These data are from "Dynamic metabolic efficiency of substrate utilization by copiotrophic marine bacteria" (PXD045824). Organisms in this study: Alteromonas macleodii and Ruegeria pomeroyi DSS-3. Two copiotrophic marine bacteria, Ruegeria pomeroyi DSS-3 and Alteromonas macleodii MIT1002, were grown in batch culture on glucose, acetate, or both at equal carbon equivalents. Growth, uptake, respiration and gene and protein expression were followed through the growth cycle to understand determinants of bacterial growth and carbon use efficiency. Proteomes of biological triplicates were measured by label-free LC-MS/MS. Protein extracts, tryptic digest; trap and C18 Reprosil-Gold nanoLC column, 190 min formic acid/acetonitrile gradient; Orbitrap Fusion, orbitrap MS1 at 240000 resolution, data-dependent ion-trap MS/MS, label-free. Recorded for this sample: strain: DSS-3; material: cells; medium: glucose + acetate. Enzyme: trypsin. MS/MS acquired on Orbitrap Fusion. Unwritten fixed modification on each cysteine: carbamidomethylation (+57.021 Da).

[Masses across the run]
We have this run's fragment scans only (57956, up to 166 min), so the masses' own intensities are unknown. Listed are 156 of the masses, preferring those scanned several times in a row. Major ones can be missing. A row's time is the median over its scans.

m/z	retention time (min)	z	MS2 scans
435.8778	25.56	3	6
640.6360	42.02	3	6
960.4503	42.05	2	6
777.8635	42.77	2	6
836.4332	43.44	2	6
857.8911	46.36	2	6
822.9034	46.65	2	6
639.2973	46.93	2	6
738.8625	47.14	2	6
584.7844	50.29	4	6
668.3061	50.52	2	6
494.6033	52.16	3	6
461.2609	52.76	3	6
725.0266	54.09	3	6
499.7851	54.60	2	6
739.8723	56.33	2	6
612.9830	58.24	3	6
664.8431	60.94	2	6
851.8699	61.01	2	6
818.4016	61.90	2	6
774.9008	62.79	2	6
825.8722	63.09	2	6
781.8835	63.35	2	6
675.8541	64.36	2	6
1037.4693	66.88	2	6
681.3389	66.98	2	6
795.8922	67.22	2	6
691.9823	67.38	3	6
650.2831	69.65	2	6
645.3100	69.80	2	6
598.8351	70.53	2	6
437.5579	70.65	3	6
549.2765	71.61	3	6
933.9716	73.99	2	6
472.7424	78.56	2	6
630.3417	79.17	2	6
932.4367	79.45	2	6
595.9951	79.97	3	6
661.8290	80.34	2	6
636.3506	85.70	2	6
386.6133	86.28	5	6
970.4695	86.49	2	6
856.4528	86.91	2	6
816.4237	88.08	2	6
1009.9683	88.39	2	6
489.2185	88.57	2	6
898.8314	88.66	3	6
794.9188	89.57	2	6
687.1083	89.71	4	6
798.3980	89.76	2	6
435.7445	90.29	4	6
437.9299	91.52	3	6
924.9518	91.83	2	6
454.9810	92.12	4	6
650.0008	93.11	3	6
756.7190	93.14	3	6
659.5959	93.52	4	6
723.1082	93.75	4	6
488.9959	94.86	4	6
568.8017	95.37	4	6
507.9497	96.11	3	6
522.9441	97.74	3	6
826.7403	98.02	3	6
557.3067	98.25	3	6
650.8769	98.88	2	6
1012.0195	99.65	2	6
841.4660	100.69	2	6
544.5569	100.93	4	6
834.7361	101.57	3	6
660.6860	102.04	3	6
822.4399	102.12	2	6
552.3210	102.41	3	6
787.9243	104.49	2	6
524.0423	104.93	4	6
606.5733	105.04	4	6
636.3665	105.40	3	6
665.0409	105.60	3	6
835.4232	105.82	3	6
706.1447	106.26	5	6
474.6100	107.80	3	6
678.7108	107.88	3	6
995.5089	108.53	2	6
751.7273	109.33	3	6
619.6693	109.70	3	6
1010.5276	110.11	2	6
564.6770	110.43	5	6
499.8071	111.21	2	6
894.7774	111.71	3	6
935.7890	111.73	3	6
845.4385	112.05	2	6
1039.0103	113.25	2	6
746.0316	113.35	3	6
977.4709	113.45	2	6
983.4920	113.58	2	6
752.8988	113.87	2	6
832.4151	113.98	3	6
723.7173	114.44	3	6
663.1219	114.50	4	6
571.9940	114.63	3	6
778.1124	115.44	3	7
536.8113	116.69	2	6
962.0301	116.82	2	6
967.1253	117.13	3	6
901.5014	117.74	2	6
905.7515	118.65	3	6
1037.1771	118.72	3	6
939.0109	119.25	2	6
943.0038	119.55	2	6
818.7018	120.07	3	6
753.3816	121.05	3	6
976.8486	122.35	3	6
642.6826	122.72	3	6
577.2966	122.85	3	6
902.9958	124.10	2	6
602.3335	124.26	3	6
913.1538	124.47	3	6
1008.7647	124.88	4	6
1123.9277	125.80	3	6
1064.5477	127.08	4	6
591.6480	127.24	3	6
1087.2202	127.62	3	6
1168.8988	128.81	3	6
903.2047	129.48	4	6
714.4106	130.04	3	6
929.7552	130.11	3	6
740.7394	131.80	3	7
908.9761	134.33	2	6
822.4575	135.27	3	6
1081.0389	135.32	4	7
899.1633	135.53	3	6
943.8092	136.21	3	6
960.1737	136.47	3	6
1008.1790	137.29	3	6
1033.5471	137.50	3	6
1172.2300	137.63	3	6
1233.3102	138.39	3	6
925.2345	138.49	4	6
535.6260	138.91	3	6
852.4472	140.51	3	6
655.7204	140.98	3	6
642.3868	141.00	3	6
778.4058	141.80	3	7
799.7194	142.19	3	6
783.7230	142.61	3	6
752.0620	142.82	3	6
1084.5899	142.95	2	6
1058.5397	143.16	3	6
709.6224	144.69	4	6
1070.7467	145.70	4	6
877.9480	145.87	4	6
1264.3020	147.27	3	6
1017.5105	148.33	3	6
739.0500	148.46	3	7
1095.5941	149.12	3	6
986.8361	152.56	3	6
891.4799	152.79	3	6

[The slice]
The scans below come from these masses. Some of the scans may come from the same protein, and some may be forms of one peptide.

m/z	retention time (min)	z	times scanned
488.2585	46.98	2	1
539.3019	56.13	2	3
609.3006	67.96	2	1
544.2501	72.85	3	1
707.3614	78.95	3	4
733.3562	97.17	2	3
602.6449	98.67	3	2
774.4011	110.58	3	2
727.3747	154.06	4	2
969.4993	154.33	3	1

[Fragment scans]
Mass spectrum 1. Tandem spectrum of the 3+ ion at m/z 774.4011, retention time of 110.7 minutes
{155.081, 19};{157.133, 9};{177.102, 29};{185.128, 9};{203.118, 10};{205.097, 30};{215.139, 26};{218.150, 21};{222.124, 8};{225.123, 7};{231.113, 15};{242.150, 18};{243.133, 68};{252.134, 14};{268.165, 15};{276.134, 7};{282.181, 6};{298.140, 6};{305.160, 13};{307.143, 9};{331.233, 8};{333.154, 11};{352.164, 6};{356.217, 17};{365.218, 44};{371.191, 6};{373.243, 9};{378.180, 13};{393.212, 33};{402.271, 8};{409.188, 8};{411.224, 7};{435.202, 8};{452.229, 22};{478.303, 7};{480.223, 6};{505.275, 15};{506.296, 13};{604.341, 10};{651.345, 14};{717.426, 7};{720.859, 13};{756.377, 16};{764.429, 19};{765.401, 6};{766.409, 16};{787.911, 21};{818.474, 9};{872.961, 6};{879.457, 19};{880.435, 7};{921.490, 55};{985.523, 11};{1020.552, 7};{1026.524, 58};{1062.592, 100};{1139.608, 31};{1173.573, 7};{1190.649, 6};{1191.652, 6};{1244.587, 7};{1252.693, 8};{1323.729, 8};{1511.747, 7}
Proposed peptide: GFFGAPGLPEDRLAAYQEAIAK
Est. probability: 90%
Assignments:
{155.081, 19} (unknown);{157.133, 9} (unknown);{177.102, 29} (a(2));{185.128, 9} (unknown);{203.118, 10} (unknown);{205.097, 30} (b(2));{215.139, 26} (unknown);{218.150, 21} (y(2));{222.124, 8} (unknown);{225.123, 7} (unknown);{231.113, 15} (unknown);{242.150, 18} (unknown);{243.133, 68} (unknown);{252.134, 14} (unknown);{268.165, 15} (int. PGL);{276.134, 7} (int. FGA);{282.181, 6} (unknown);{298.140, 6} (unknown);{305.160, 13} (unknown);{307.143, 9} (unknown);{331.233, 8} (y(3));{333.154, 11} (unknown);{352.164, 6} (b(3));{356.217, 17} (unknown);{365.218, 44} (int. PGLP);{371.191, 6} (unknown);{373.243, 9} (unknown);{378.180, 13} (unknown);{393.212, 33} (unknown);{402.271, 8} (y(4));{409.188, 8} (b(4));{411.224, 7} (unknown);{435.202, 8} (unknown);{452.229, 22} (a(5));{478.303, 7} (unknown);{480.223, 6} (b(5));{505.275, 15} (unknown);{506.296, 13} (unknown);{604.341, 10} (unknown);{651.345, 14} (unknown);{717.426, 7} (unknown);{720.859, 13} (unknown);{756.377, 16} (unknown);{764.429, 19} (unknown);{765.401, 6} (unknown);{766.409, 16} (unknown);{787.911, 21} (y(14)(2+));{818.474, 9} (unknown);{872.961, 6} (y(16)(2+));{879.457, 19} (unknown);{880.435, 7} (unknown);{921.490, 55} (y(17)(2+));{985.523, 11} (y(19)(2+));{1020.552, 7} (unknown);{1026.524, 58} (unknown);{1062.592, 100} (unknown);{1139.608, 31} (unknown);{1173.573, 7} (unknown);{1190.649, 6} (unknown);{1191.652, 6} (unknown);{1244.587, 7} (unknown);{1252.693, 8} (unknown);{1323.729, 8} (unknown);{1511.747, 7} (unknown)

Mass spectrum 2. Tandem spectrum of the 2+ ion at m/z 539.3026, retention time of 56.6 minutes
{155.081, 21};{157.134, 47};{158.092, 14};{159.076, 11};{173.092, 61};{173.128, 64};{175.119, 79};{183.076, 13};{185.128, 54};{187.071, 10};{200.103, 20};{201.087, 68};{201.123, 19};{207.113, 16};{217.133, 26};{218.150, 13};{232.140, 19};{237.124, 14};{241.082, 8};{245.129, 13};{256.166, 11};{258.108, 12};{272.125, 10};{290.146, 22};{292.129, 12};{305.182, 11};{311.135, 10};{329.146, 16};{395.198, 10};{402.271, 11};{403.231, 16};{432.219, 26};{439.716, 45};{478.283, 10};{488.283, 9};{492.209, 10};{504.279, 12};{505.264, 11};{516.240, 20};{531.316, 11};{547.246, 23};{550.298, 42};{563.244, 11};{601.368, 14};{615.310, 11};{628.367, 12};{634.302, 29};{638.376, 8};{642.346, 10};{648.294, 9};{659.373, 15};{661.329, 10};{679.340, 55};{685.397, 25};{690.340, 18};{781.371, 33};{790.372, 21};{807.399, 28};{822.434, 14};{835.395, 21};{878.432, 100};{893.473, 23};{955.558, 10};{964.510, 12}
Proposed peptide: LAAYQEAIAK
Est. probability: 99%
Assignments:
{155.081, 21} (unknown);{157.134, 47} (a(2));{158.092, 14} (unknown);{159.076, 11} (unknown);{173.092, 61} (unknown);{173.128, 64} (unknown);{175.119, 79} (unknown);{183.076, 13} (unknown);{185.128, 54} (b(2));{187.071, 10} (unknown);{200.103, 20} (unknown);{201.087, 68} (unknown);{201.123, 19} (y(2)-17);{207.113, 16} (unknown);{217.133, 26} (unknown);{218.150, 13} (y(2));{232.140, 19} (unknown);{237.124, 14} (unknown);{241.082, 8} (unknown);{245.129, 13} (unknown);{256.166, 11} (b(3));{258.108, 12} (unknown);{272.125, 10} (unknown);{290.146, 22} (unknown);{292.129, 12} (unknown);{305.182, 11} (unknown);{311.135, 10} (unknown);{329.146, 16} (unknown);{395.198, 10} (unknown);{402.271, 11} (y(4));{403.231, 16} (unknown);{432.219, 26} (unknown);{439.716, 45} (unknown);{478.283, 10} (unknown);{488.283, 9} (unknown);{492.209, 10} (unknown);{504.279, 12} (unknown);{505.264, 11} (unknown);{516.240, 20} (unknown);{531.316, 11} (y(5));{547.246, 23} (unknown);{550.298, 42} (unknown);{563.244, 11} (unknown);{601.368, 14} (unknown);{615.310, 11} (unknown);{628.367, 12} (unknown);{634.302, 29} (unknown);{638.376, 8} (unknown);{642.346, 10} (y(6)-17);{648.294, 9} (unknown);{659.373, 15} (y(6));{661.329, 10} (unknown);{679.340, 55} (unknown);{685.397, 25} (unknown);{690.340, 18} (unknown);{781.371, 33} (unknown);{790.372, 21} (unknown);{807.399, 28} (unknown);{822.434, 14} (y(7));{835.395, 21} (unknown);{878.432, 100} (unknown);{893.473, 23} (y(8));{955.558, 10} (unknown);{964.510, 12} (y(9))
Likely also present: TVPFEEATGK [z=2] - 305.18 is y(3) | 505.26 is y(5) | 634.30 is y(6) | 781.37 is y(7)

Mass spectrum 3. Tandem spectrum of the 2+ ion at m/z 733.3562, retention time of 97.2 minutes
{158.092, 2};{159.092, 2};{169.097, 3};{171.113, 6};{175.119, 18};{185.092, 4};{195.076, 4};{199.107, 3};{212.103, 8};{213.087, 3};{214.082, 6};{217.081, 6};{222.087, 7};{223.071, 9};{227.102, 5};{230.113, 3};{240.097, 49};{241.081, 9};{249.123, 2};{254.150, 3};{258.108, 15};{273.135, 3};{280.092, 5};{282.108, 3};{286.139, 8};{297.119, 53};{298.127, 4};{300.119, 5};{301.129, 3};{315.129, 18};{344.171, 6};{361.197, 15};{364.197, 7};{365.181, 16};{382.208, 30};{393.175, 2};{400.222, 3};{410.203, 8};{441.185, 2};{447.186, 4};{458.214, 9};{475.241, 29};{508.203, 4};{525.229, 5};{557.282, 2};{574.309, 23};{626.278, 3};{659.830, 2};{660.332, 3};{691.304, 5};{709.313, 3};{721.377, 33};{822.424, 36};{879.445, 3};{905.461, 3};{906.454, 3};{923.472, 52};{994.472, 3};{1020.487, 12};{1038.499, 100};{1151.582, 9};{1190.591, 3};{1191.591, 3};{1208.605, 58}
Proposed peptide: EQGIDTTFVNWR
Est. probability: 99%
Assignments:
{158.092, 2} (y(1)-17);{159.092, 2} (imm(W));{169.097, 3} (unknown);{171.113, 6} (int. GI);{175.119, 18} (y(1));{185.092, 4} (unknown);{195.076, 4} (unknown);{199.107, 3} (unknown);{212.103, 8} (unknown);{213.087, 3} (unknown);{214.082, 6} (unknown);{217.081, 6} (int. DT);{222.087, 7} (unknown);{223.071, 9} (unknown);{227.102, 5} (unknown);{230.113, 3} (a(2));{240.097, 49} (b(2)-18);{241.081, 9} (b(2)-17);{249.123, 2} (int. TF);{254.150, 3} (unknown);{258.108, 15} (b(2));{273.135, 3} (int. NW-28);{280.092, 5} (unknown);{282.108, 3} (unknown);{286.139, 8} (int. GID);{297.119, 53} (b(3)-18);{298.127, 4} (unknown);{300.119, 5} (unknown);{301.129, 3} (int. NW);{315.129, 18} (b(3));{344.171, 6} (y(2)-17);{361.197, 15} (y(2));{364.197, 7} (unknown);{365.181, 16} (unknown);{382.208, 30} (unknown);{393.175, 2} (unknown);{400.222, 3} (unknown);{410.203, 8} (b(4)-18);{441.185, 2} (unknown);{447.186, 4} (unknown);{458.214, 9} (y(3)-17);{475.241, 29} (y(3));{508.203, 4} (unknown);{525.229, 5} (b(5)-18);{557.282, 2} (y(4)-17);{574.309, 23} (y(4));{626.278, 3} (b(6)-18);{659.830, 2} (y(11)-18(2+));{660.332, 3} (y(11)-18(2+) iso1);{691.304, 5} (unknown);{709.313, 3} (unknown);{721.377, 33} (y(5));{822.424, 36} (y(6));{879.445, 3} (unknown);{905.461, 3} (y(7)-18);{906.454, 3} (y(7)-17);{923.472, 52} (y(7));{994.472, 3} (unknown);{1020.487, 12} (y(8)-18);{1038.499, 100} (y(8));{1151.582, 9} (y(9));{1190.591, 3} (y(10)-18);{1191.591, 3} (y(10)-18 iso1);{1208.605, 58} (y(10))

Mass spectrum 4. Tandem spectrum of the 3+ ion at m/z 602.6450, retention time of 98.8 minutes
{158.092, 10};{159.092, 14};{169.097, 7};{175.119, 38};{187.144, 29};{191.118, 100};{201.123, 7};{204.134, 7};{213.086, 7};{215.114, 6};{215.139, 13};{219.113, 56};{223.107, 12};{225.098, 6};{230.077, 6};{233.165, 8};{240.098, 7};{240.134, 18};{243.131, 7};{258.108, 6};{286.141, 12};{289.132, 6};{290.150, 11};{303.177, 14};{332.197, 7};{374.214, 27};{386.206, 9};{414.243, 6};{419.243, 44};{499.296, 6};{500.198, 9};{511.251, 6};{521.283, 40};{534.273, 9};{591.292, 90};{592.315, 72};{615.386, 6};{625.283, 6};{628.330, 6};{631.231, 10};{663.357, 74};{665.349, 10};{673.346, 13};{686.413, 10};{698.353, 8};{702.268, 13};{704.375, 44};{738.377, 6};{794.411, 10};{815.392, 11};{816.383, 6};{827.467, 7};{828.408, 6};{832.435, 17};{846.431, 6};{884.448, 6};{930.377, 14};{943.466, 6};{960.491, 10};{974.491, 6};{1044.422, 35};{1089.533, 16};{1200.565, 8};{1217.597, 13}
Proposed peptide: AFLEKQEQQIGDLMR
Est. probability: 99%
Assignments:
{158.092, 10} (y(1)-17);{159.092, 14} (unknown);{169.097, 7} (unknown);{175.119, 38} (y(1));{187.144, 29} (unknown);{191.118, 100} (a(2));{201.123, 7} (unknown);{204.134, 7} (unknown);{213.086, 7} (unknown);{215.114, 6} (unknown);{215.139, 13} (int. LE-28);{219.113, 56} (b(2));{223.107, 12} (unknown);{225.098, 6} (unknown);{230.077, 6} (unknown);{233.165, 8} (unknown);{240.098, 7} (int. QE-18);{240.134, 18} (unknown);{243.131, 7} (int. LE);{258.108, 6} (int. QE);{286.141, 12} (int. IGD);{289.132, 6} (y(2)-17);{290.150, 11} (unknown);{303.177, 14} (unknown);{332.197, 7} (b(3));{374.214, 27} (unknown);{386.206, 9} (int. EKQ);{414.243, 6} (unknown);{419.243, 44} (y(3));{499.296, 6} (unknown);{500.198, 9} (unknown);{511.251, 6} (unknown);{521.283, 40} (unknown);{534.273, 9} (y(4));{591.292, 90} (y(5));{592.315, 72} (unknown);{615.386, 6} (unknown);{625.283, 6} (unknown);{628.330, 6} (unknown);{631.231, 10} (unknown);{663.357, 74} (unknown);{665.349, 10} (unknown);{673.346, 13} (y(11)(2+));{686.413, 10} (unknown);{698.353, 8} (unknown);{702.268, 13} (unknown);{704.375, 44} (y(6));{738.377, 6} (unknown);{794.411, 10} (y(13)(2+));{815.392, 11} (unknown);{816.383, 6} (unknown);{827.467, 7} (unknown);{828.408, 6} (unknown);{832.435, 17} (y(7));{846.431, 6} (b(7));{884.448, 6} (unknown);{930.377, 14} (unknown);{943.466, 6} (y(8)-17);{960.491, 10} (y(8));{974.491, 6} (b(8));{1044.422, 35} (unknown);{1089.533, 16} (y(9));{1200.565, 8} (y(10)-17);{1217.597, 13} (y(10))
Likely also present: SSMGHMALDNVAAFAAGR [z=3] - 303.18 is y(3) | 374.21 is y(4) | 521.28 is y(5) | 631.23 is b(6) | 663.36 is y(7) | 702.27 is b(7) | 930.38 is b(9) | 1044.42 is b(10)

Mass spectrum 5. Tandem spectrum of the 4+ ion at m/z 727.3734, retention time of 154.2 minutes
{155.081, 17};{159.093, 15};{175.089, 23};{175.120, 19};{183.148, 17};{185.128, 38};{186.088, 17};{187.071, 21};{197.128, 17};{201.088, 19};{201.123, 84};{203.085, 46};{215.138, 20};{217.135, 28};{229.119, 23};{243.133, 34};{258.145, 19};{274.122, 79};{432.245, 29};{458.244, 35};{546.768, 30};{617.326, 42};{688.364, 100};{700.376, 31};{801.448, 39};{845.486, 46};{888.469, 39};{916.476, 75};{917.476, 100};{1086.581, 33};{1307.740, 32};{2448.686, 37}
Proposed peptide: AMAALLSGEIAALSTGFSEAVDLANAGEVK
Est. probability: 90%
Assignments:
{155.081, 17} (unknown);{159.093, 15} (unknown);{175.089, 23} (a(2));{175.120, 19} (unknown);{183.148, 17} (unknown);{185.128, 38} (int. AL);{186.088, 17} (int. AN);{187.071, 21} (int. GE);{197.128, 17} (unknown);{201.088, 19} (int. EA);{201.123, 84} (int. LS);{203.085, 46} (b(2));{215.138, 20} (int. EI-28);{217.135, 28} (unknown);{229.119, 23} (int. DL);{243.133, 34} (int. EI);{258.145, 19} (int. LSG);{274.122, 79} (b(3));{432.245, 29} (y(4));{458.244, 35} (b(5));{546.768, 30} (unknown);{617.326, 42} (y(6));{688.364, 100} (y(7));{700.376, 31} (unknown);{801.448, 39} (y(8));{845.486, 46} (unknown);{888.469, 39} (unknown);{916.476, 75} (y(9));{917.476, 100} (unknown);{1086.581, 33} (y(11));{1307.740, 32} (unknown);{2448.686, 37} (unknown)

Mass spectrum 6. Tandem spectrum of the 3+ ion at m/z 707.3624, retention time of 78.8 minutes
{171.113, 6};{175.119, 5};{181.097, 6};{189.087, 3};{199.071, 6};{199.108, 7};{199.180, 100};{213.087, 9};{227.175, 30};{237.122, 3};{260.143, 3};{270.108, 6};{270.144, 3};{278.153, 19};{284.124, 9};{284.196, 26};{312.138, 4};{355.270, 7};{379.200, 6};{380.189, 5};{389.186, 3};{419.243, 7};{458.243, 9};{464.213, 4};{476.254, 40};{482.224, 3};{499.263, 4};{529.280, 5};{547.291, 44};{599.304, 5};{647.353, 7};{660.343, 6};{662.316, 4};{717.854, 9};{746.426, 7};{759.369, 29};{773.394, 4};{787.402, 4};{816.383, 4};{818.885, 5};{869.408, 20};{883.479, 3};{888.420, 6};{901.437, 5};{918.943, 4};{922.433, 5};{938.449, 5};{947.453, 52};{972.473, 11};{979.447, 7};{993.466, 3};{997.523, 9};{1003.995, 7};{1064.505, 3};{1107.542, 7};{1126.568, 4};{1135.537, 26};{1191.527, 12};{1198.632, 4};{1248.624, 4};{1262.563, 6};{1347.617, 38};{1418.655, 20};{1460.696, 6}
Proposed peptide: IIGVTSDDRVAAYPDAPTMK
Est. probability: 99%
Assignments:
{171.113, 6} (int. IG);{175.119, 5} (unknown);{181.097, 6} (y(3)-18(2+));{189.087, 3} (int. TS);{199.071, 6} (unknown);{199.108, 7} (int. PT);{199.180, 100} (a(2));{213.087, 9} (int. PD);{227.175, 30} (b(2));{237.122, 3} (unknown);{260.143, 3} (y(2)-18);{270.108, 6} (unknown);{270.144, 3} (int. APT);{278.153, 19} (y(2));{284.124, 9} (int. PDA);{284.196, 26} (b(3));{312.138, 4} (unknown);{355.270, 7} (unknown);{379.200, 6} (y(3));{380.189, 5} (y(7)(2+));{389.186, 3} (unknown);{419.243, 7} (unknown);{458.243, 9} (y(4)-18);{464.213, 4} (unknown);{476.254, 40} (y(4));{482.224, 3} (int. PDAPT);{499.263, 4} (unknown);{529.280, 5} (y(5)-18);{547.291, 44} (y(5));{599.304, 5} (unknown);{647.353, 7} (unknown);{660.343, 6} (y(12)(2+));{662.316, 4} (y(6));{717.854, 9} (y(13)(2+));{746.426, 7} (unknown);{759.369, 29} (y(7));{773.394, 4} (unknown);{787.402, 4} (b(15)(2+));{816.383, 4} (unknown);{818.885, 5} (y(15)(2+));{869.408, 20} (y(16)(2+));{883.479, 3} (unknown);{888.420, 6} (unknown);{901.437, 5} (unknown);{918.943, 4} (y(17)(2+));{922.433, 5} (y(8));{938.449, 5} (y(18)-18(2+));{947.453, 52} (y(18)(2+));{972.473, 11} (unknown);{979.447, 7} (unknown);{993.466, 3} (y(9));{997.523, 9} (unknown);{1003.995, 7} (y(19)(2+));{1064.505, 3} (y(10));{1107.542, 7} (unknown);{1126.568, 4} (unknown);{1135.537, 26} (unknown);{1191.527, 12} (unknown);{1198.632, 4} (b(12));{1248.624, 4} (unknown);{1262.563, 6} (unknown);{1347.617, 38} (unknown);{1418.655, 20} (unknown);{1460.696, 6} (unknown)

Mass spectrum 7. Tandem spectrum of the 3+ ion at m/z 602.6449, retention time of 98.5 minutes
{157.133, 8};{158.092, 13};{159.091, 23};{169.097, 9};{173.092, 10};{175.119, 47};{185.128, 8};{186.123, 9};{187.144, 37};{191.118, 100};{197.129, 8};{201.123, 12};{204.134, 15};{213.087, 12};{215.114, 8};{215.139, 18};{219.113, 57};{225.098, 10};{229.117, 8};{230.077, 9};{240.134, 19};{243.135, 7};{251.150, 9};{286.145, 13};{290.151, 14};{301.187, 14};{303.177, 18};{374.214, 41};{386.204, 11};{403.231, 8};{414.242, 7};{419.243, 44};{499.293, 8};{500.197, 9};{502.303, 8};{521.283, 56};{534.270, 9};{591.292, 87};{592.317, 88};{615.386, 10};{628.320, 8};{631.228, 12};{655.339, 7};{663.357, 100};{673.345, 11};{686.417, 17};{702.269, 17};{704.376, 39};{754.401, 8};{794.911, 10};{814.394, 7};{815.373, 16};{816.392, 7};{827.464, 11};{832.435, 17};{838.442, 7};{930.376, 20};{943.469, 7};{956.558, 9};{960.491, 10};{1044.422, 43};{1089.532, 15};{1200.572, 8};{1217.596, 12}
The same precursor as scan 4 and at about the same time. Recurring here: that scan's y(4), y(5), y(6), y(7), y(8), y(9), y(10) and y(11)(2+).
Proposed peptide: AFLEKQEQQIGDLMR
Est. probability: 99%
Assignments:
{157.133, 8} (unknown);{158.092, 13} (y(1)-17);{159.091, 23} (unknown);{169.097, 9} (unknown);{173.092, 10} (unknown);{175.119, 47} (y(1));{185.128, 8} (unknown);{186.123, 9} (unknown);{187.144, 37} (unknown);{191.118, 100} (a(2));{197.129, 8} (unknown);{201.123, 12} (unknown);{204.134, 15} (unknown);{213.087, 12} (unknown);{215.114, 8} (unknown);{215.139, 18} (unknown);{219.113, 57} (b(2));{225.098, 10} (unknown);{229.117, 8} (unknown);{230.077, 9} (unknown);{240.134, 19} (unknown);{243.135, 7} (unknown);{251.150, 9} (unknown);{286.145, 13} (unknown);{290.151, 14} (unknown);{301.187, 14} (unknown);{303.177, 18} (unknown);{374.214, 41} (unknown);{386.204, 11} (int. EKQ);{403.231, 8} (unknown);{414.242, 7} (unknown);{419.243, 44} (y(3));{499.293, 8} (unknown);{500.197, 9} (unknown);{502.303, 8} (unknown);{521.283, 56} (unknown);{534.270, 9} (y(4));{591.292, 87} (y(5));{592.317, 88} (unknown);{615.386, 10} (unknown);{628.320, 8} (b(11)-17(2+));{631.228, 12} (unknown);{655.339, 7} (unknown);{663.357, 100} (unknown);{673.345, 11} (y(11)(2+));{686.417, 17} (unknown);{702.269, 17} (unknown);{704.376, 39} (y(6));{754.401, 8} (unknown);{794.911, 10} (unknown);{814.394, 7} (unknown);{815.373, 16} (unknown);{816.392, 7} (unknown);{827.464, 11} (unknown);{832.435, 17} (y(7));{838.442, 7} (unknown);{930.376, 20} (unknown);{943.469, 7} (y(8)-17);{956.558, 9} (unknown);{960.491, 10} (y(8));{1044.422, 43} (unknown);{1089.532, 15} (y(9));{1200.572, 8} (y(10)-17);{1217.596, 12} (y(10))
Likely also present: SSMGHMALDNVAAFAAGR [z=3] - 303.18 is y(3) | 374.21 is y(4) | 521.28 is y(5) | 592.32 is y(6) | 631.23 is b(6) | 663.36 is y(7) | 702.27 is b(7) | 930.38 is b(9) | 1044.42 is b(10)

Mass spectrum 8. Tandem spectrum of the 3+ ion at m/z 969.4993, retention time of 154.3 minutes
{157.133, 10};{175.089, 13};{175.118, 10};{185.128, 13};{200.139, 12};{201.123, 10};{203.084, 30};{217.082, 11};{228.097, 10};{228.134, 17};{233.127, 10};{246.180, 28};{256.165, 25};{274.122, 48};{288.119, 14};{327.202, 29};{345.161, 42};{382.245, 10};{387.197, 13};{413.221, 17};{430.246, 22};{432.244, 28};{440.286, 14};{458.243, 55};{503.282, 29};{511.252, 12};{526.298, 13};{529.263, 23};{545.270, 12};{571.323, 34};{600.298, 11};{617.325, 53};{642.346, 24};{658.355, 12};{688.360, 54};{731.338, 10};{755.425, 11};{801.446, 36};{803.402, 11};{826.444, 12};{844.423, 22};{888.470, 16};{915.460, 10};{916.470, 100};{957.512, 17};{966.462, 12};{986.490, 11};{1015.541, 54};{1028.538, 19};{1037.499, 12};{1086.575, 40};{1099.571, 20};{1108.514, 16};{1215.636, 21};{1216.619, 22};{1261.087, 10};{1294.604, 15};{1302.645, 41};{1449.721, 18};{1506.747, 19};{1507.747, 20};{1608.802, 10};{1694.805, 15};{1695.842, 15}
The same neutral mass as scan 5, at another charge and at about the same time. The peaks in common include scan 5's b(3), b(5), y(4), y(6), y(7), y(8), y(9) and y(11).
Proposed peptide: AMAALLSGEIAALSTGFSEAVDLANAGEVK
Est. probability: 99%
Assignments:
{157.133, 10} (int. AL-28);{175.089, 13} (a(2));{175.118, 10} (unknown);{185.128, 13} (int. AL);{200.139, 12} (unknown);{201.123, 10} (int. LS);{203.084, 30} (b(2));{217.082, 11} (int. SE);{228.097, 10} (unknown);{228.134, 17} (unknown);{233.127, 10} (unknown);{246.180, 28} (y(2));{256.165, 25} (int. AAL);{274.122, 48} (b(3));{288.119, 14} (int. SEA);{327.202, 29} (unknown);{345.161, 42} (b(4));{382.245, 10} (unknown);{387.197, 13} (unknown);{413.221, 17} (unknown);{430.246, 22} (a(5));{432.244, 28} (y(4));{440.286, 14} (unknown);{458.243, 55} (b(5));{503.282, 29} (y(5));{511.252, 12} (unknown);{526.298, 13} (unknown);{529.263, 23} (unknown);{545.270, 12} (unknown);{571.323, 34} (b(6));{600.298, 11} (y(6)-17);{617.325, 53} (y(6));{642.346, 24} (unknown);{658.355, 12} (b(7));{688.360, 54} (y(7));{731.338, 10} (unknown);{755.425, 11} (unknown);{801.446, 36} (y(8));{803.402, 11} (unknown);{826.444, 12} (unknown);{844.423, 22} (b(9));{888.470, 16} (unknown);{915.460, 10} (unknown);{916.470, 100} (y(9));{957.512, 17} (b(10));{966.462, 12} (unknown);{986.490, 11} (unknown);{1015.541, 54} (y(10));{1028.538, 19} (b(11));{1037.499, 12} (unknown);{1086.575, 40} (y(11));{1099.571, 20} (b(12));{1108.514, 16} (unknown);{1215.636, 21} (unknown);{1216.619, 22} (y(25)-17(2+));{1261.087, 10} (unknown);{1294.604, 15} (unknown);{1302.645, 41} (y(13));{1449.721, 18} (y(14));{1506.747, 19} (y(15));{1507.747, 20} (y(15) iso1);{1608.802, 10} (unknown);{1694.805, 15} (y(17));{1695.842, 15} (unknown)

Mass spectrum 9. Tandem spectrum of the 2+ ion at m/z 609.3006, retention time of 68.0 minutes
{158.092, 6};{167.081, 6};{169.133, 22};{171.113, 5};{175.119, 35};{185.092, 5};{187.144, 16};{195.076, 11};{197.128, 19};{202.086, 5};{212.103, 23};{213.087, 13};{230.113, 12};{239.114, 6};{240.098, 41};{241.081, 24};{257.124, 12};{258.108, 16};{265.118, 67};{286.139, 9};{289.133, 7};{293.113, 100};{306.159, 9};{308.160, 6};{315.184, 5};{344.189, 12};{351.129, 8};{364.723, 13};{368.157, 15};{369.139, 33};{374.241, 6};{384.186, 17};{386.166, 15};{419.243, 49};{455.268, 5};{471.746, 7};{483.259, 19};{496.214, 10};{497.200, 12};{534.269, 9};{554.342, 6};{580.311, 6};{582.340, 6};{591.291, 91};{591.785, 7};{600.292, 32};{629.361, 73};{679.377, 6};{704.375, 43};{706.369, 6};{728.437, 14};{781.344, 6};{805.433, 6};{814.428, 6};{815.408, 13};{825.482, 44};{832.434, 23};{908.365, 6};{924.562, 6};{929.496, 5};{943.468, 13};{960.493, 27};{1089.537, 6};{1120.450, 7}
Compared with scan 7, the neutral mass is about 588.33 Da lighter. Shared peaks include scan 7's y(1), y(3), y(4), y(5), y(6), y(7), y(8) and y(9).
Proposed peptide: QEQQIGDLMR
Est. probability: 99%
Assignments:
{158.092, 6} (y(1)-17);{167.081, 6} (unknown);{169.133, 22} (unknown);{171.113, 5} (int. IG);{175.119, 35} (y(1));{185.092, 5} (unknown);{187.144, 16} (unknown);{195.076, 11} (unknown);{197.128, 19} (unknown);{202.086, 5} (unknown);{212.103, 23} (unknown);{213.087, 13} (unknown);{230.113, 12} (a(2));{239.114, 6} (unknown);{240.098, 41} (b(2)-18);{241.081, 24} (b(2)-17);{257.124, 12} (int. QQ);{258.108, 16} (b(2));{265.118, 67} (unknown);{286.139, 9} (int. IGD);{289.133, 7} (y(2)-17);{293.113, 100} (unknown);{306.159, 9} (y(2));{308.160, 6} (unknown);{315.184, 5} (unknown);{344.189, 12} (unknown);{351.129, 8} (unknown);{364.723, 13} (unknown);{368.157, 15} (b(3)-18);{369.139, 33} (b(3)-17);{374.241, 6} (unknown);{384.186, 17} (unknown);{386.166, 15} (b(3));{419.243, 49} (y(3));{455.268, 5} (unknown);{471.746, 7} (y(8)-18(2+));{483.259, 19} (unknown);{496.214, 10} (b(4)-18);{497.200, 12} (b(4)-17);{534.269, 9} (y(4));{554.342, 6} (unknown);{580.311, 6} (unknown);{582.340, 6} (unknown);{591.291, 91} (y(5));{591.785, 7} (unknown);{600.292, 32} (p-18(2+));{629.361, 73} (unknown);{679.377, 6} (unknown);{704.375, 43} (y(6));{706.369, 6} (unknown);{728.437, 14} (unknown);{781.344, 6} (b(7)-18);{805.433, 6} (unknown);{814.428, 6} (y(7)-18);{815.408, 13} (y(7)-17);{825.482, 44} (unknown);{832.434, 23} (y(7));{908.365, 6} (unknown);{924.562, 6} (unknown);{929.496, 5} (unknown);{943.468, 13} (y(8)-17);{960.493, 27} (y(8));{1089.537, 6} (y(9));{1120.450, 7} (unknown)

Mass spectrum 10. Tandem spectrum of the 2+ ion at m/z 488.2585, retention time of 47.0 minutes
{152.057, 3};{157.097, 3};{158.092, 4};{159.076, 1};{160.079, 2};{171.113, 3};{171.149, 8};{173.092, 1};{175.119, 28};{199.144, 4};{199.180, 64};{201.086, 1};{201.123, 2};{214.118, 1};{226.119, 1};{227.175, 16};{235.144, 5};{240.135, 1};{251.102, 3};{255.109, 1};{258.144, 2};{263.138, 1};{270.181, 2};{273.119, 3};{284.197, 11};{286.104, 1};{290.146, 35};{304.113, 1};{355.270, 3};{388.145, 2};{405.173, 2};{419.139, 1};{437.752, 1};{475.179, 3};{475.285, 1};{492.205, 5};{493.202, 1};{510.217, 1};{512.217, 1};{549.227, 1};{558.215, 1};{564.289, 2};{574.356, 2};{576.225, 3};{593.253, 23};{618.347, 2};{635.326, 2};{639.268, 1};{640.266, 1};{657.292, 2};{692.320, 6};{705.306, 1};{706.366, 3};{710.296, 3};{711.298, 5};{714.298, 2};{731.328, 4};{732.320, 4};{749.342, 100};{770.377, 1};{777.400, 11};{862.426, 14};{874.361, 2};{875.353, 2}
Proposed peptide: IIGVTSDDR
Est. probability: 99%
Assignments:
{152.057, 3} (unknown);{157.097, 3} (int. GV);{158.092, 4} (y(1)-17);{159.076, 1} (unknown);{160.079, 2} (unknown);{171.113, 3} (int. IG);{171.149, 8} (unknown);{173.092, 1} (unknown);{175.119, 28} (y(1));{199.144, 4} (unknown);{199.180, 64} (a(2));{201.086, 1} (unknown);{201.123, 2} (int. VT);{214.118, 1} (unknown);{226.119, 1} (unknown);{227.175, 16} (b(2));{235.144, 5} (unknown);{240.135, 1} (int. GVT-18);{251.102, 3} (unknown);{255.109, 1} (unknown);{258.144, 2} (int. GVT);{263.138, 1} (unknown);{270.181, 2} (int. IGV);{273.119, 3} (y(2)-17);{284.197, 11} (b(3));{286.104, 1} (int. TSD-18);{290.146, 35} (y(2));{304.113, 1} (int. TSD);{355.270, 3} (unknown);{388.145, 2} (y(3)-17);{405.173, 2} (y(3));{419.139, 1} (int. TSDD);{437.752, 1} (unknown);{475.179, 3} (y(4)-17);{475.285, 1} (unknown);{492.205, 5} (y(4));{493.202, 1} (unknown);{510.217, 1} (unknown);{512.217, 1} (unknown);{549.227, 1} (unknown);{558.215, 1} (unknown);{564.289, 2} (unknown);{574.356, 2} (unknown);{576.225, 3} (y(5)-17);{593.253, 23} (y(5));{618.347, 2} (unknown);{635.326, 2} (unknown);{639.268, 1} (unknown);{640.266, 1} (unknown);{657.292, 2} (unknown);{692.320, 6} (y(6));{705.306, 1} (unknown);{706.366, 3} (unknown);{710.296, 3} (unknown);{711.298, 5} (unknown);{714.298, 2} (unknown);{731.328, 4} (y(7)-18);{732.320, 4} (y(7)-17);{749.342, 100} (y(7));{770.377, 1} (unknown);{777.400, 11} (unknown);{862.426, 14} (y(8));{874.361, 2} (unknown);{875.353, 2} (unknown)

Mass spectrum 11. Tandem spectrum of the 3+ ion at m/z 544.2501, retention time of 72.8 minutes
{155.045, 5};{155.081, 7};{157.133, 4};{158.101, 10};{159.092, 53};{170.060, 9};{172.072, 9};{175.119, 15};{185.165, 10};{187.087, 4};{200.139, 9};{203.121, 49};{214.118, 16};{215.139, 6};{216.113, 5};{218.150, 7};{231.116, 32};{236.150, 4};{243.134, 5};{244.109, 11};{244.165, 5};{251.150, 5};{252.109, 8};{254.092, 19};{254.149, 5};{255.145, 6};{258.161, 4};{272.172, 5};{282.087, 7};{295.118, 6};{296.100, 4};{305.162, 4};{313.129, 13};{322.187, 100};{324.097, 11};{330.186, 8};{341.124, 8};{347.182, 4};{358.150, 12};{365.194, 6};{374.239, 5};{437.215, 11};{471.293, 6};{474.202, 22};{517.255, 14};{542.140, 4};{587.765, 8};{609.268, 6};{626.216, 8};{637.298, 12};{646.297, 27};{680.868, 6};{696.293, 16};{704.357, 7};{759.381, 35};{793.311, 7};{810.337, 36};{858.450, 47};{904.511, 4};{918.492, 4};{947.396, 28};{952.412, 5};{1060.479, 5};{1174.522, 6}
Proposed peptide: NGWVNIHNSGDDFR
Est. probability: 99%
Assignments:
{155.045, 5} (b(2)-17);{155.081, 7} (unknown);{157.133, 4} (unknown);{158.101, 10} (unknown);{159.092, 53} (imm(W));{170.060, 9} (unknown);{172.072, 9} (b(2));{175.119, 15} (y(1));{185.165, 10} (unknown);{187.087, 4} (unknown);{200.139, 9} (unknown);{203.121, 49} (unknown);{214.118, 16} (int. VN);{215.139, 6} (unknown);{216.113, 5} (int. GW-28);{218.150, 7} (unknown);{231.116, 32} (unknown);{236.150, 4} (unknown);{243.134, 5} (unknown);{244.109, 11} (int. GW);{244.165, 5} (unknown);{251.150, 5} (int. IH);{252.109, 8} (int. HN);{254.092, 19} (unknown);{254.149, 5} (unknown);{255.145, 6} (unknown);{258.161, 4} (unknown);{272.172, 5} (unknown);{282.087, 7} (unknown);{295.118, 6} (unknown);{296.100, 4} (unknown);{305.162, 4} (y(2)-17);{313.129, 13} (unknown);{322.187, 100} (y(2));{324.097, 11} (unknown);{330.186, 8} (unknown);{341.124, 8} (b(3)-17);{347.182, 4} (unknown);{358.150, 12} (b(3));{365.194, 6} (int. NIH);{374.239, 5} (unknown);{437.215, 11} (y(3));{471.293, 6} (unknown);{474.202, 22} (y(8)(2+));{517.255, 14} (unknown);{542.140, 4} (unknown);{587.765, 8} (y(10)(2+));{609.268, 6} (y(5));{626.216, 8} (unknown);{637.298, 12} (y(11)(2+));{646.297, 27} (unknown);{680.868, 6} (unknown);{696.293, 16} (y(6));{704.357, 7} (unknown);{759.381, 35} (unknown);{793.311, 7} (y(7)-17);{810.337, 36} (y(7));{858.450, 47} (unknown);{904.511, 4} (unknown);{918.492, 4} (unknown);{947.396, 28} (y(8));{952.412, 5} (unknown);{1060.479, 5} (y(9));{1174.522, 6} (y(10))

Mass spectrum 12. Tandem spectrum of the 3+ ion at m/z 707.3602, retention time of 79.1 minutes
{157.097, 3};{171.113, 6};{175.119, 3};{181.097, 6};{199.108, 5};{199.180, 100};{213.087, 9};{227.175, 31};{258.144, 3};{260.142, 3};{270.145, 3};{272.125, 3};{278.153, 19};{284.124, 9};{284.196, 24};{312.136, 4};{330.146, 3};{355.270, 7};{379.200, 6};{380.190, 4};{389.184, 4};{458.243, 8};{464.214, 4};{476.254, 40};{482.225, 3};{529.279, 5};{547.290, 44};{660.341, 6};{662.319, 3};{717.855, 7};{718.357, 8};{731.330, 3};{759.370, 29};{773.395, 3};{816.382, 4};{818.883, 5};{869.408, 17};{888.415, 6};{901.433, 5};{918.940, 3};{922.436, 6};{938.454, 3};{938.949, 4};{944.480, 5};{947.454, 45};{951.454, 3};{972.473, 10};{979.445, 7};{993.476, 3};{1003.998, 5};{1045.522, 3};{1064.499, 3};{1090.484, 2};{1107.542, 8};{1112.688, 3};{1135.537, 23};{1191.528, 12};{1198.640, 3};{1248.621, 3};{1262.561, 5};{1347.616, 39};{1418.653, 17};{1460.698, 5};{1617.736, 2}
Same precursor as scan 6 and at about the same time. Recurring here: scan 6's y(10), y(12)(2+), y(13)(2+), y(15)(2+), y(16)(2+), y(17)(2+), y(18)(2+) and y(19)(2+).
Proposed peptide: IIGVTSDDRVAAYPDAPTMK
Est. probability: 99%
Assignments:
{157.097, 3} (int. GV);{171.113, 6} (int. IG);{175.119, 3} (unknown);{181.097, 6} (y(3)-18(2+));{199.108, 5} (int. PT);{199.180, 100} (a(2));{213.087, 9} (int. PD);{227.175, 31} (b(2));{258.144, 3} (int. GVT);{260.142, 3} (y(2)-18);{270.145, 3} (int. APT);{272.125, 3} (unknown);{278.153, 19} (y(2));{284.124, 9} (int. PDA);{284.196, 24} (b(3));{312.136, 4} (int. PTM-18);{330.146, 3} (int. PTM);{355.270, 7} (unknown);{379.200, 6} (y(3));{380.190, 4} (y(7)(2+));{389.184, 4} (unknown);{458.243, 8} (y(4)-18);{464.214, 4} (unknown);{476.254, 40} (y(4));{482.225, 3} (int. PDAPT);{529.279, 5} (y(5)-18);{547.290, 44} (y(5));{660.341, 6} (y(12)(2+));{662.319, 3} (y(6));{717.855, 7} (y(13)(2+));{718.357, 8} (y(13)(2+) iso1);{731.330, 3} (unknown);{759.370, 29} (y(7));{773.395, 3} (unknown);{816.382, 4} (unknown);{818.883, 5} (y(15)(2+));{869.408, 17} (y(16)(2+));{888.415, 6} (unknown);{901.433, 5} (unknown);{918.940, 3} (y(17)(2+));{922.436, 6} (y(8));{938.454, 3} (y(18)-18(2+));{938.949, 4} (y(18)-17(2+));{944.480, 5} (unknown);{947.454, 45} (y(18)(2+));{951.454, 3} (unknown);{972.473, 10} (unknown);{979.445, 7} (unknown);{993.476, 3} (y(9));{1003.998, 5} (y(19)(2+));{1045.522, 3} (unknown);{1064.499, 3} (y(10));{1090.484, 2} (unknown);{1107.542, 8} (unknown);{1112.688, 3} (unknown);{1135.537, 23} (unknown);{1191.528, 12} (unknown);{1198.640, 3} (b(12));{1248.621, 3} (unknown);{1262.561, 5} (unknown);{1347.616, 39} (unknown);{1418.653, 17} (unknown);{1460.698, 5} (unknown);{1617.736, 2} (unknown)

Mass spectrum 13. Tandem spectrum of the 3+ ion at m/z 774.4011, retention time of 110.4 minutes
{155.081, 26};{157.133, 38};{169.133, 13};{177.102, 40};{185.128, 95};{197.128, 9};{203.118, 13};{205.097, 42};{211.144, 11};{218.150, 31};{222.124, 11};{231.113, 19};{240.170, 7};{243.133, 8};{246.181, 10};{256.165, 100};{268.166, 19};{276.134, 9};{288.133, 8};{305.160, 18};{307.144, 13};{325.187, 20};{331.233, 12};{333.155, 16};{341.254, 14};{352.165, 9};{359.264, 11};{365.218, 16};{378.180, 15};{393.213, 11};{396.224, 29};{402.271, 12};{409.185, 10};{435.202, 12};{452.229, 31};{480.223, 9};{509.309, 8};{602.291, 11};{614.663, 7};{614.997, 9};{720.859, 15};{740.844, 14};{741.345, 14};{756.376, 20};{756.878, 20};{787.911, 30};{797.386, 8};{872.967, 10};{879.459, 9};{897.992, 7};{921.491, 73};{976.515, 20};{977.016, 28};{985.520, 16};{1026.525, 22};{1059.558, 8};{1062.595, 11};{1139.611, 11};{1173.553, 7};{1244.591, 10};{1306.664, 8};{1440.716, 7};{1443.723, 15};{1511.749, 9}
Same precursor as scan 1 and at about the same time. The peaks in common include that scan's b(5), y(2), y(3), y(4), y(14)(2+), y(16)(2+), y(17)(2+) and y(19)(2+).
Proposed peptide: GFFGAPGLPEDRLAAYQEAIAK
Est. probability: 90%
Assignments:
{155.081, 26} (unknown);{157.133, 38} (unknown);{169.133, 13} (unknown);{177.102, 40} (a(2));{185.128, 95} (unknown);{197.128, 9} (unknown);{203.118, 13} (unknown);{205.097, 42} (b(2));{211.144, 11} (unknown);{218.150, 31} (y(2));{222.124, 11} (unknown);{231.113, 19} (unknown);{240.170, 7} (unknown);{243.133, 8} (unknown);{246.181, 10} (unknown);{256.165, 100} (unknown);{268.166, 19} (int. PGL);{276.134, 9} (int. FGA);{288.133, 8} (unknown);{305.160, 18} (unknown);{307.144, 13} (unknown);{325.187, 20} (unknown);{331.233, 12} (y(3));{333.155, 16} (unknown);{341.254, 14} (unknown);{352.165, 9} (b(3));{359.264, 11} (unknown);{365.218, 16} (int. PGLP);{378.180, 15} (unknown);{393.213, 11} (unknown);{396.224, 29} (unknown);{402.271, 12} (y(4));{409.185, 10} (b(4));{435.202, 12} (unknown);{452.229, 31} (a(5));{480.223, 9} (b(5));{509.309, 8} (unknown);{602.291, 11} (unknown);{614.663, 7} (unknown);{614.997, 9} (unknown);{720.859, 15} (unknown);{740.844, 14} (unknown);{741.345, 14} (unknown);{756.376, 20} (unknown);{756.878, 20} (unknown);{787.911, 30} (y(14)(2+));{797.386, 8} (unknown);{872.967, 10} (y(16)(2+));{879.459, 9} (unknown);{897.992, 7} (unknown);{921.491, 73} (y(17)(2+));{976.515, 20} (y(19)-18(2+));{977.016, 28} (y(19)-18(2+) iso1);{985.520, 16} (y(19)(2+));{1026.525, 22} (unknown);{1059.558, 8} (unknown);{1062.595, 11} (unknown);{1139.611, 11} (unknown);{1173.553, 7} (unknown);{1244.591, 10} (unknown);{1306.664, 8} (unknown);{1440.716, 7} (unknown);{1443.723, 15} (unknown);{1511.749, 9} (unknown)
Likely also present: LAALPVQAIHNDVNDYNILVK [z=3] - 185.13 is b(2) | 246.18 is y(2) | 256.17 is b(3) | 359.26 is y(3) | 1306.66 is y(11) | 1443.72 is y(12)

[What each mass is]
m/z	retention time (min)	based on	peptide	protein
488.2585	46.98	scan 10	IIGVTSDDR	Bordetella uptake gene family protein (Q5LWY4)
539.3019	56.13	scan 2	LAAYQEAIAK	Bordetella uptake gene family protein (Q5LWY4)
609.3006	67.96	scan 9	QEQQIGDLMR	Bordetella uptake gene family protein (Q5LWY4)
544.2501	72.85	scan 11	NGWVNIHNSGDDFR	Bordetella uptake gene family protein (Q5LWY4)
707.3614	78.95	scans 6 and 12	IIGVTSDDRVAAYPDAPTMK	Bordetella uptake gene family protein (Q5LWY4)
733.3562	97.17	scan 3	EQGIDTTFVNWR	Bordetella uptake gene family protein (Q5LWY4)
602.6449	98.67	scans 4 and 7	AFLEKQEQQIGDLMR	Bordetella uptake gene family protein (Q5LWY4)
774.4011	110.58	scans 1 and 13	GFFGAPGLPEDRLAAYQEAIAK	Bordetella uptake gene family protein (Q5LWY4)
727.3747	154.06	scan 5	AMAALLSGEIAALSTGFSEAVDLANAGEVK	Bordetella uptake gene family protein (Q5LWY4)
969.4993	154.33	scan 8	AMAALLSGEIAALSTGFSEAVDLANAGEVK	Bordetella uptake gene family protein (Q5LWY4)

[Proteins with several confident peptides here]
- Scans 1, 2, 3, 4, 5, 6, 7, 8, 9, 10, 11, 12 and 13: 9 peptides of Bordetella uptake gene family protein (SPO0186, Q5LWY4). These scans cover residues 195-278 and 292-320 of its 325 residues.